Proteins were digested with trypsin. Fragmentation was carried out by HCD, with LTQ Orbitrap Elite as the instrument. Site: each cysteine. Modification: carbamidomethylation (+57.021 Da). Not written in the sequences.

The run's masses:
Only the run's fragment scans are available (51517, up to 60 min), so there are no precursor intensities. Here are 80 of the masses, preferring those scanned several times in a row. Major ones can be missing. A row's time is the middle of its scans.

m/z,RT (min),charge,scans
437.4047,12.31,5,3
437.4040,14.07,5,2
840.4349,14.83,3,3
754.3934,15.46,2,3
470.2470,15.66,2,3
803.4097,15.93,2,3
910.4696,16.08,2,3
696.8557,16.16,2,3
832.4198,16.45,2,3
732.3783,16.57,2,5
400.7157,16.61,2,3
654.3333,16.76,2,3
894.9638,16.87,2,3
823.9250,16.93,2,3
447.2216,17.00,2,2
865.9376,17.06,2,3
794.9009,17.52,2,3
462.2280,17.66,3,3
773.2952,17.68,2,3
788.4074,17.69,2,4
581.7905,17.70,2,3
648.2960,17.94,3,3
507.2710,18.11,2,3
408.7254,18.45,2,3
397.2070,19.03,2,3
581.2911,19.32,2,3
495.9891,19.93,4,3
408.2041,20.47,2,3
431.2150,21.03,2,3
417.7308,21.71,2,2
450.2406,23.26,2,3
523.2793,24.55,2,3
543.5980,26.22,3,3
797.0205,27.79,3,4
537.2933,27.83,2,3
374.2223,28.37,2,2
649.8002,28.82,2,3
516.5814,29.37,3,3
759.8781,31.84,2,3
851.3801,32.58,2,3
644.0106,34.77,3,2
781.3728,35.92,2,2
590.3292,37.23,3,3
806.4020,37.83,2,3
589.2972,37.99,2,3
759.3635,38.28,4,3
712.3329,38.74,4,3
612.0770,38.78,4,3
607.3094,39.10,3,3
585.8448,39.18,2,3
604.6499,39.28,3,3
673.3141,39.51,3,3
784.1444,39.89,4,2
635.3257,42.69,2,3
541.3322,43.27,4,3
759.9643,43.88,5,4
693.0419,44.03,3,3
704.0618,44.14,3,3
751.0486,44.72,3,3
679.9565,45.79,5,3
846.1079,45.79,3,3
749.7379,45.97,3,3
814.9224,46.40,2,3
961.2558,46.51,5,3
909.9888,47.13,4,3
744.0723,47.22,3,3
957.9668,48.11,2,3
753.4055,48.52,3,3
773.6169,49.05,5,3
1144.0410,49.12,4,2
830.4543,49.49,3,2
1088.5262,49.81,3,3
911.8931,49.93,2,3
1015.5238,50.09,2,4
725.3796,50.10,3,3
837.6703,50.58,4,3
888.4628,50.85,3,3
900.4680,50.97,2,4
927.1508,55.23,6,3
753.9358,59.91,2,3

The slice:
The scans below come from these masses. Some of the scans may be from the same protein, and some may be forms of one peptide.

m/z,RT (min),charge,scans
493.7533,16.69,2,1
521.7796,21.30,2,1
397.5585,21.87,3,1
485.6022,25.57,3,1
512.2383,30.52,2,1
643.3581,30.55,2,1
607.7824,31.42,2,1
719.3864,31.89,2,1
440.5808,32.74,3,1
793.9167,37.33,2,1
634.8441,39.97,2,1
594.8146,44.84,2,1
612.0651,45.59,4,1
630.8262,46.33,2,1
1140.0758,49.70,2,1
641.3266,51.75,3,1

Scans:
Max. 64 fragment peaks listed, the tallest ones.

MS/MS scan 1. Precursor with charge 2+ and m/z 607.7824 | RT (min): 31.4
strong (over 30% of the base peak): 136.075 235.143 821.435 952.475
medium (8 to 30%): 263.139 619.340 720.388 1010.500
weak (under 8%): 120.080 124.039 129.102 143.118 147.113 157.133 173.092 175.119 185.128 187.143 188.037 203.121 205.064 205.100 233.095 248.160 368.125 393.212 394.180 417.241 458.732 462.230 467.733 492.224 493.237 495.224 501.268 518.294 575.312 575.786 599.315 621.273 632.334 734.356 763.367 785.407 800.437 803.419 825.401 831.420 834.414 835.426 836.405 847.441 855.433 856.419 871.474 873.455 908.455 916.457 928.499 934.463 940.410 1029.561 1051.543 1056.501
Putative IDs:
* GM(ox)YLLEEDTK (confidence 90%)
Annotation: imm(Y) at 136.075, y8 at 1010.500, y6 at 734.356, y7 at 847.441, b2 at 205.064, b3 at 368.125, y1-H2O at 129.102, y5 at 621.273, y2 at 248.160, y1 at 147.113, p-CH4SO 2+ at 575.786, y4 at 492.224
Probable second peptide in the scan: YVMTTTTLER [z=2] - y1 at 175.119, b2 at 263.139, b3 at 394.180, b4 at 495.224, y4 at 518.294, y5 at 619.340, y6 at 720.388, y7 at 821.435, y8 at 952.475, y9 at 1051.543

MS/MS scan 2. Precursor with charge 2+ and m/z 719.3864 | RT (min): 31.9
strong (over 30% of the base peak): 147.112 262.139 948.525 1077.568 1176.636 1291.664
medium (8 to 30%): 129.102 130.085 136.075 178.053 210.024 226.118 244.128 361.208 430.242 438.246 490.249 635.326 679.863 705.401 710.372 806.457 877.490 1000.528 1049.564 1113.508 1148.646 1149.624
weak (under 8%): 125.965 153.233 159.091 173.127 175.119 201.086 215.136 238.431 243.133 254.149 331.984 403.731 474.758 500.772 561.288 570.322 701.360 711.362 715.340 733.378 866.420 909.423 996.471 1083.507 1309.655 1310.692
Putative IDs:
* (pyro)-QAVRPGITAAEVDK (confidence 99%)
Annotation: b11 at 1077.568, y2 at 262.139, b13 at 1291.664, b12 at 1176.636, y1 at 147.112, b10 at 948.525, b9 at 877.490, y1-H2O at 129.102, y3 at 361.208, a12 at 1148.646, y10 at 1000.528, b9-H2O 2+ at 430.242, b4 at 438.246, y1-NH3 at 130.085, p-H2O 2+ at 710.372, y4 at 490.249, b7 at 705.401, b8 at 806.457, y2-H2O at 244.128, y7 at 733.378, y10 2+ at 500.772, internal AE at 201.086, y5 at 561.288, a3 at 254.149, b8 2+ at 403.731

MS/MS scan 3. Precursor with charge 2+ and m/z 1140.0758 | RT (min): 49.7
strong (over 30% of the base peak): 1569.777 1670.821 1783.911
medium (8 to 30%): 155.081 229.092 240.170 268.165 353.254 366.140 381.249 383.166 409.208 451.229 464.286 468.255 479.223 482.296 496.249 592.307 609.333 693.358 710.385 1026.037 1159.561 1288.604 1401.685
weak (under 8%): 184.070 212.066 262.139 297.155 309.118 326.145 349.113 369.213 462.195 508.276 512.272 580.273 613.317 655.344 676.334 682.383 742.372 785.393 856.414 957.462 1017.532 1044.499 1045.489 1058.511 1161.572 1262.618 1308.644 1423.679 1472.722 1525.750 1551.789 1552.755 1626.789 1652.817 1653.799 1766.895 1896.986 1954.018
Putative IDs:
* NNPGIITPALETTTNSFVFDK (confidence 99%)
Annotation: y14 at 1569.777, y15 at 1670.821, y16 at 1783.911, internal PGI at 268.165, b4 at 383.166, b5 at 496.249, b4-NH3 at 366.140, internal PGII at 381.249, b2 at 229.092, b5-NH3 at 479.223, a5 at 468.255, y10 at 1159.561, internal PGIIT at 482.296, y11 at 1288.604, b6-NH3 at 592.307, y19 2+ at 1026.037, b7-NH3 at 693.358, b7 at 710.385, internal PG at 155.081, y3 at 409.208, b6 at 609.333, y12 at 1401.685, y8 at 957.462, y14-NH3 at 1552.755, y9 at 1058.511, y7 at 856.414, y6 at 742.372, y13 at 1472.722, y15-H2O at 1652.817, y4 at 508.276, b2-NH3 at 212.066, internal PALET at 512.272, y15-NH3 at 1653.799, b3 at 326.145, y5 at 655.344, y2 at 262.139, b3-NH3 at 309.118, y14 2+ at 785.393, internal PALETT at 613.317, y18 at 1954.018, y17 at 1896.986, a7 at 682.383

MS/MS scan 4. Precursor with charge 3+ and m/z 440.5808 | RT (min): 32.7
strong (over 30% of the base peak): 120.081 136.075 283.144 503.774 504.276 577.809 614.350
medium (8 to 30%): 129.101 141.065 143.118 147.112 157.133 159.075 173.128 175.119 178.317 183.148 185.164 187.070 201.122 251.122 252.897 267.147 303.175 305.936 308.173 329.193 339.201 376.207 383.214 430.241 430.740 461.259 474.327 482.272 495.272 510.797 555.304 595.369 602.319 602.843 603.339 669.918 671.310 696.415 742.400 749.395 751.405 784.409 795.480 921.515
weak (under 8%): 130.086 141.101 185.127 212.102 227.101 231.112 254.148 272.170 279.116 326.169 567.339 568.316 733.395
Putative IDs:
* ADLVGLHPIQEK (confidence 99%)
Annotation: y5 at 614.350, y9 2+ at 510.797, y8 2+ at 461.259, y6 2+ at 376.207, y1-H2O at 129.101, y6 at 751.405, y8 at 921.515, b2 at 187.070, y1 at 147.112, a2 at 159.075, y1-NH3 at 130.086, y10 2+ at 567.339, y6-H2O at 733.395

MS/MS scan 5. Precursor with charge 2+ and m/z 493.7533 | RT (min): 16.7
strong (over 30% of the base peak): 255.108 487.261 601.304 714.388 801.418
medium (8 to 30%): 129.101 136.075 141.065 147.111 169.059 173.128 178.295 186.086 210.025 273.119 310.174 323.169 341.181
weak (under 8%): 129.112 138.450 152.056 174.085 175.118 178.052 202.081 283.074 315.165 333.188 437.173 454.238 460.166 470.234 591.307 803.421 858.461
Putative IDs:
* ANSINPGGTR (confidence 99%)
Annotation: y5 at 487.261, y6 at 601.304, y8 at 801.418, y7 at 714.388, b3-H2O at 255.108, b3 at 273.119, b2 at 186.086, b2-NH3 at 169.059, internal NSI at 315.165, y5-NH3 at 470.234, y1 at 175.118, y3 at 333.188, internal NS-CO at 174.085, internal NS at 202.081, imm(R) at 129.112

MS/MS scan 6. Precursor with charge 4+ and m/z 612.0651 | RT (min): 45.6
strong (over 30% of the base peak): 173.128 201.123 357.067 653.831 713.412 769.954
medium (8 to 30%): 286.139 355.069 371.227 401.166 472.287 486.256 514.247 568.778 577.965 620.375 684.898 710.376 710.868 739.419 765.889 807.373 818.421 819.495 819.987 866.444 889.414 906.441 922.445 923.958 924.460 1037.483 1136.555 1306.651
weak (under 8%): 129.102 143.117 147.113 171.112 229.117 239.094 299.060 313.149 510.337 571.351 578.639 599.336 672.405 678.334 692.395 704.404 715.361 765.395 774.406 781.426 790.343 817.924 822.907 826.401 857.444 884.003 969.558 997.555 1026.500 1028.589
Putative IDs:
* TVLGDIDPSQLGIVDCHDHLIK (confidence 99%)
Annotation: a2 at 173.128, y11 2+ at 653.831, b2 at 201.123, y15 2+ at 866.444, y12 2+ at 710.376, internal LGD at 286.139, y9 at 1136.555, y16 2+ isotope at 924.460, y8 at 1037.483, y9 2+ at 568.778, y13-NH3 2+ at 765.889, y16 2+ at 923.958, y15 3+ at 577.965, internal GDID at 401.166, y11 at 1306.651, b5 at 486.256, y14 2+ isotope at 818.421, y7 at 922.445, b4 at 371.227, y1 at 147.113, y13 2+ at 774.406, y14 2+ at 817.924, y13-H2O 2+ at 765.395, y15-H2O 2+ at 857.444, internal PSQ at 313.149, y1-H2O at 129.102, y4 at 510.337, b6 at 599.336, b10 at 1026.500

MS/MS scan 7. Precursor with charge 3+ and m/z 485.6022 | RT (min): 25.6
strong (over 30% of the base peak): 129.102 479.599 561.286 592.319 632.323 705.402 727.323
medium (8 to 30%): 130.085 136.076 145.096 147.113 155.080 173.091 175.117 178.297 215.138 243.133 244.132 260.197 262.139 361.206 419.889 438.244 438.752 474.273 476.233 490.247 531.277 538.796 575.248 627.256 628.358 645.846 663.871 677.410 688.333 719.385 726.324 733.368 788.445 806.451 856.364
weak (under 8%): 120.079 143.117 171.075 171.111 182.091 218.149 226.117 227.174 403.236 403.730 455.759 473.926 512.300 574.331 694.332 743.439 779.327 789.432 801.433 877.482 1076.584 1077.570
Relative to scan 2, the neutral mass is about 17.03 Da heavier. The peaks in common include scan 2's y1, y2, y3, y4, y5 and y7.
Putative IDs:
* QAVRPGITAAEVDK (confidence 99%)
Annotation: p-H2O 3+ at 479.599, b6-NH3 at 592.319, y5 at 561.286, y6 at 632.323, b7-NH3 at 705.402, y1-H2O at 129.102, y2 at 262.139, b11-H2O 2+ at 538.796, y7 at 733.368, y1 at 147.113, b4-NH3 at 438.244, internal IT at 215.138, b10-H2O 2+ at 474.273, y3 at 361.206, b9-H2O 2+ at 438.752, y12 2+ at 628.358, y13 2+ at 663.871, b8-NH3 at 806.451, y4 at 490.247, b13-H2O 2+ at 645.846, y1-NH3 at 130.085, internal TA at 173.091, internal PG at 155.080, y2-H2O at 244.132, internal TA-CO at 145.096, b8-H2O 2+ at 403.236, b9-NH3 at 877.482, b11-H2O at 1076.584, internal AV at 171.111, b8-NH3 2+ at 403.730, internal AV-CO at 143.117, b2-H2O at 182.091, b11-NH3 at 1077.570

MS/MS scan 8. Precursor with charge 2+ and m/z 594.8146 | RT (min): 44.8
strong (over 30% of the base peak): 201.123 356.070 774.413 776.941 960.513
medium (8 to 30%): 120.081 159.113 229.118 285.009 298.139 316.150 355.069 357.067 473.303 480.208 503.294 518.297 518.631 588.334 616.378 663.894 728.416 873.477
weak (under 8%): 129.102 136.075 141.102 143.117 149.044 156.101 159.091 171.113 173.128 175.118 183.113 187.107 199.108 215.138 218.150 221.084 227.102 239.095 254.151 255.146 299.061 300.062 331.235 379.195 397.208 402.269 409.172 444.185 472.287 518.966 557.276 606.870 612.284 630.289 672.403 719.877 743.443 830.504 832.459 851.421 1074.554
Putative IDs:
* DISVWDAAIAK (confidence 99%)
Annotation: a2 at 201.123, y7 at 774.413, y9 at 960.513, b3-H2O at 298.139, b2 at 229.118, y6 at 588.334, internal SV-CO at 159.113, y8 at 873.477, y5 at 473.303, b3 at 316.150, y1-H2O at 129.102, y2 at 218.150, imm(W) at 159.091, b4-H2O at 397.208, y3 at 331.235, internal SV at 187.107, internal WDAA at 444.185, y4 at 402.269, y7-NH3 2+ at 379.195

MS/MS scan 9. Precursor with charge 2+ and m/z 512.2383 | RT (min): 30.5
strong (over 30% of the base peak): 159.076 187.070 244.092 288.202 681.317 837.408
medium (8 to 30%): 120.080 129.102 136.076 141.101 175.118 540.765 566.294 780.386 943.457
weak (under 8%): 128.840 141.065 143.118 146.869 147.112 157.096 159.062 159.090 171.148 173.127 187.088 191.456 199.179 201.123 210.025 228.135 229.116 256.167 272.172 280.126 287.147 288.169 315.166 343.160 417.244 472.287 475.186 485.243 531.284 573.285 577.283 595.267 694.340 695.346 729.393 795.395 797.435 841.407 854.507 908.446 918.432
Putative IDs:
* DAGVDYDLR (confidence 99%)
Annotation: y5 at 681.317, y7 at 837.408, y2 at 288.202, a2 at 159.076, b3 at 244.092, b2 at 187.070, internal GV-CO at 129.102, y4 at 566.294, y1 at 175.118, imm(Y) at 136.076, y6 at 780.386, a4 at 315.166, internal GV at 157.096, b4 at 343.160, internal DL-CO at 201.123, internal DL at 229.116, internal AGV at 228.135, y8 at 908.446

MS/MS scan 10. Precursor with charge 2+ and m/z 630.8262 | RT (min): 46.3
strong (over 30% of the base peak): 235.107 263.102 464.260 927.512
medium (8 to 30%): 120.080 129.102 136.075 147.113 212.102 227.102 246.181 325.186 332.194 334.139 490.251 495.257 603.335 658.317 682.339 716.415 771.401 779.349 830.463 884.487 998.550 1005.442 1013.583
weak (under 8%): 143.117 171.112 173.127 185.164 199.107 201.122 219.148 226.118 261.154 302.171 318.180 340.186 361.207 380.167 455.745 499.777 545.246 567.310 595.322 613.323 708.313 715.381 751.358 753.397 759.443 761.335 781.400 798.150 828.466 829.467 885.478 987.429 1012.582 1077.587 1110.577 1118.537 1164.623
Putative IDs:
* DFAPNLLEDVK (confidence 99%)
Annotation: y8 at 927.512, a2 at 235.107, b2 at 263.102, y8 2+ at 464.260, y9 at 998.550, b6 at 658.317, internal PNLLED at 682.339, y2 at 246.181, y7 at 830.463, y5 at 603.335, b7 at 771.401, y6 at 716.415, b3 at 334.139, y1-H2O at 129.102, internal PN at 212.102, imm(F) at 120.080, y4 at 490.251, y1 at 147.113, internal PNL at 325.186, y9 2+ at 499.777, b7-H2O at 753.397, y8-NH3 2+ at 455.745, y3 at 361.207, internal PNLLE at 567.310, y5 2+ at 302.171
Probable second peptide in the scan: HPYFYAPELLYYANK [z=3] - y2 at 261.154, y3 at 332.194, y4 at 495.257, b4 at 545.246, b5 at 708.313, b6 at 779.349, y7 at 884.487, b8 at 1005.442, y9 at 1110.577

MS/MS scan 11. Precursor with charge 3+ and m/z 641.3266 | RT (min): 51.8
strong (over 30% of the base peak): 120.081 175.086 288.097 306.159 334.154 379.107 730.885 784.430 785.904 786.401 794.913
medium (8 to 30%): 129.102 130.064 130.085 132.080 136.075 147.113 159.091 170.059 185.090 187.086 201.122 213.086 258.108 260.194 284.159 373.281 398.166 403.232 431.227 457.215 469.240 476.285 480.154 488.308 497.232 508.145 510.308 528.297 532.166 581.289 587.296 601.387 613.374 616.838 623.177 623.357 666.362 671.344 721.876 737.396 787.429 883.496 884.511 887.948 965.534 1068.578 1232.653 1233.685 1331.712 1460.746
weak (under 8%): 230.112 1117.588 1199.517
Putative IDs:
* FWQEVDSDKWIDLLK (confidence 99%)
Annotation: y13-NH3 2+ at 786.401, imm(F) at 120.081, a2 at 306.159, y13 2+ at 794.913, y13-H2O 2+ at 785.904, b2 at 334.154, y12 2+ at 730.885, imm(W) at 159.091, y14 2+ at 887.948, y1 at 147.113, y1-H2O at 129.102, y11 at 1331.712, y10 at 1232.653, y3 at 373.281, y11 2+ at 666.362, y12-H2O 2+ at 721.876, y4 at 488.308, internal QE at 258.108, y1-NH3 at 130.085, y2 at 260.194, y10 2+ at 616.838, y5 at 601.387, y12 at 1460.746, internal QE-CO at 230.112

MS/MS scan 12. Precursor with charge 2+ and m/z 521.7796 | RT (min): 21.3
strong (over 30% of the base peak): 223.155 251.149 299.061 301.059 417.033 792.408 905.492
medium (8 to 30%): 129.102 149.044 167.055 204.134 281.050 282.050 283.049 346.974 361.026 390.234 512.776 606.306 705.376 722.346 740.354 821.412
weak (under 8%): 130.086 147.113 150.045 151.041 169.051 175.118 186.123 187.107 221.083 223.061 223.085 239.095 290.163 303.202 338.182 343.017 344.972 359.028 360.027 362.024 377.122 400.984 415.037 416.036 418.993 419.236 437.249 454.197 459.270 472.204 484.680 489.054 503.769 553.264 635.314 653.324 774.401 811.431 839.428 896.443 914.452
Putative IDs:
* HLSVSESVGK (confidence 99%)
Annotation: y8 at 792.408, b2 at 251.149, a2 at 223.155, y9 at 905.492, y2 at 204.134, p-H2O 2+ at 512.776, b7 at 740.354, b7-H2O at 722.346, b8-H2O at 821.412, y6 at 606.306, y4 at 390.234, y1-H2O at 129.102, y7 at 705.376, y2-H2O at 186.123, y1 at 147.113, b6 at 653.324, y3 at 303.202, b3 at 338.182, b8 at 839.428, y1-NH3 at 130.086, b9 at 896.443, b4 at 437.249, a8 at 811.431, b4-H2O at 419.236, y2-NH3 at 187.107, b6-H2O at 635.314, y8-H2O at 774.401

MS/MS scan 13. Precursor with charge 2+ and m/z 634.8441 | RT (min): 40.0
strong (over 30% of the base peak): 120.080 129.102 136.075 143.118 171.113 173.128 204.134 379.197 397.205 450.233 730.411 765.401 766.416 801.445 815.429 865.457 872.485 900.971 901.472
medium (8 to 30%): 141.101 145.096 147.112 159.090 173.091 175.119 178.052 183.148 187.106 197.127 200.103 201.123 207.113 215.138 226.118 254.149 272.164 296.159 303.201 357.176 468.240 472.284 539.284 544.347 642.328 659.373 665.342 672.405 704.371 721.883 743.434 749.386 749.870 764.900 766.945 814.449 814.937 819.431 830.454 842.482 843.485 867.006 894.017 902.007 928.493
Putative IDs:
* (pyro)-QIATAAADGAIVGK (confidence 99%)
Annotation: y9 at 801.445, b4-H2O at 379.197, y8 at 730.411, y10 at 872.485, y1-H2O at 129.102, b5-H2O at 450.233, y2 at 204.134, b4 at 397.205, y7 at 659.373, y3 at 303.201, b6 at 539.284, b3 at 296.159, y1 at 147.112, y6 at 544.347, b5 at 468.240, a2 at 197.127, b2-H2O at 207.113, internal DGAI at 357.176, y2-NH3 at 187.106

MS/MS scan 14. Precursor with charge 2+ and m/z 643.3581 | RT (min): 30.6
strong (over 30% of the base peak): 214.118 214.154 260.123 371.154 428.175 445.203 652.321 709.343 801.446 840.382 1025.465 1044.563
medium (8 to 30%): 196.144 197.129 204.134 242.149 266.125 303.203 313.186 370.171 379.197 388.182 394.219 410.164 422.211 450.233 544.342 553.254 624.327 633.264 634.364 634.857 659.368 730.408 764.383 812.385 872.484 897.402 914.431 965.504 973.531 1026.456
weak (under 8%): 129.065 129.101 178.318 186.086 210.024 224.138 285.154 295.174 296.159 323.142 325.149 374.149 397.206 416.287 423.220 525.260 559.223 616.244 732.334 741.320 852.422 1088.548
Relative to scan 13, this peptide measures about 17.03 Da heavier. Recurring here: that scan's y2, y3, y6, y7, y8, y9 and y10. Moved by the same mass: that scan's b3 to 313.186.
Putative IDs:
* QIATAAADGAIVGK (confidence 99%)
Annotation: y12 at 1044.563, a2 at 214.154, internal AAA at 214.118, y9 at 801.446, y10 at 872.484, y8 at 730.408, y11 at 973.531, b2 at 242.149, y3 at 303.203, y2 at 204.134, y7 at 659.368, y6 at 544.342, b3 at 313.186, b11-H2O at 965.504, b4-NH3 at 397.206, b2-H2O at 224.138, y1-H2O at 129.101, b10-H2O at 852.422, b3-NH3 at 296.159, b3-H2O at 295.174, y4 at 416.287

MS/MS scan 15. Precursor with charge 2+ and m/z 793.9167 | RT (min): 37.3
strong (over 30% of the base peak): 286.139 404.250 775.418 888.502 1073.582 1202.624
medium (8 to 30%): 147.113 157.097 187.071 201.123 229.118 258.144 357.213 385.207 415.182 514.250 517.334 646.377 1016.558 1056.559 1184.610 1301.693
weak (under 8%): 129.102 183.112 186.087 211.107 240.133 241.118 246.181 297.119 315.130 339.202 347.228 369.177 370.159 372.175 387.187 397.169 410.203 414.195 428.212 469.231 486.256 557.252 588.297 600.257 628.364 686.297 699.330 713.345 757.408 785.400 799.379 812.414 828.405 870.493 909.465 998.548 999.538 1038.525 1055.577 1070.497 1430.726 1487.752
Putative IDs:
* VGEVEGQIEEIGTVK (confidence 99%)
Annotation: y10 at 1073.582, b3 at 286.139, y11 at 1202.624, y8 at 888.502, y7 at 775.418, y4 at 404.250, y12 at 1301.693, b2 at 157.097, y5 at 517.334, internal GEVE at 415.182, internal EV at 229.118, a4 at 357.213, y6 at 646.377, b4 at 385.207, y11-H2O at 1184.610, internal GE at 187.071, y9 at 1016.558, internal TV at 201.123, a3 at 258.144, y10-NH3 at 1056.559, b5 at 514.250, y1 at 147.113, a2 at 129.102, y9-NH3 at 999.538, y14 at 1487.752, internal TV-H2O at 183.112, b7 at 699.330, y2 at 246.181, y3 at 347.228, internal EGQ at 315.130, y10-H2O at 1055.577, y7-H2O at 757.408, a5 at 486.256, internal EGQ-H2O at 297.119, p-NH3 2+ at 785.400, internal VEGQ at 414.195, b8 at 812.414, internal GQ at 186.087, y8-H2O at 870.493, internal IEE at 372.175, y13 at 1430.726, b10 at 1070.497, internal EGQI at 428.212, y9-H2O at 998.548, internal EV-H2O at 211.107, y6-H2O at 628.364

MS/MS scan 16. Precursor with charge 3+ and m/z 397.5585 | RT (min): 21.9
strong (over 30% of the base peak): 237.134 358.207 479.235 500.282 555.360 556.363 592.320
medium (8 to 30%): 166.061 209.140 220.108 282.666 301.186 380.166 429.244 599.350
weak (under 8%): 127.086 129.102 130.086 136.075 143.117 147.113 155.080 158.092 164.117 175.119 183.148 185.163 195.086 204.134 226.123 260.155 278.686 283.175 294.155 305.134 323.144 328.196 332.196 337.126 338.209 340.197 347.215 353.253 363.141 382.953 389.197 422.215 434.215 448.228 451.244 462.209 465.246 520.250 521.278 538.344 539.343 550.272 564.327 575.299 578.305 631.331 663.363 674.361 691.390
Putative IDs:
* ANHGVIVAAGPGK (confidence 99%)
Annotation: y6 at 500.282, b5 at 479.235, y4 at 358.207, b6 at 592.320, y5 at 429.244, y3 at 301.186, b4 at 380.166, y7 at 599.350, y1-H2O at 129.102, a5 at 451.244, y1 at 147.113, a6 at 564.327, y2 at 204.134, b5-NH3 at 462.209, b7 at 691.390, b3 at 323.144, internal HGV at 294.155, y3-H2O at 283.175, y4-H2O at 340.197, internal GP at 155.080, b4-NH3 at 363.141, internal GP-CO at 127.086, b3-H2O at 305.134, b7-NH3 at 674.361, internal HG at 195.086, y1-NH3 at 130.086, a2 at 158.092

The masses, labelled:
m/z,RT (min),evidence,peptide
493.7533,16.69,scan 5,ANSINPGGTR
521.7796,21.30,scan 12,HLSVSESVGK
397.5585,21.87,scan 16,ANHGVIVAAGPGK
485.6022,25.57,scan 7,QAVRPGITAAEVDK
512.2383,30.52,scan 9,DAGVDYDLR
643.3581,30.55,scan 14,QIATAAADGAIVGK
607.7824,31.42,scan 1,GM(ox)YLLEEDTK
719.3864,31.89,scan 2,(pyro)-QAVRPGITAAEVDK
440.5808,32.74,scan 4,ADLVGLHPIQEK
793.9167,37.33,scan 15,VGEVEGQIEEIGTVK
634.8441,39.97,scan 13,(pyro)-QIATAAADGAIVGK
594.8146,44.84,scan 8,DISVWDAAIAK
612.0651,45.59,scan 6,TVLGDIDPSQLGIVDCHDHLIK
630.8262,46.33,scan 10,DFAPNLLEDVK
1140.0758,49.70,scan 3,NNPGIITPALETTTNSFVFDK
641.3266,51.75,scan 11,FWQEVDSDKWIDLLK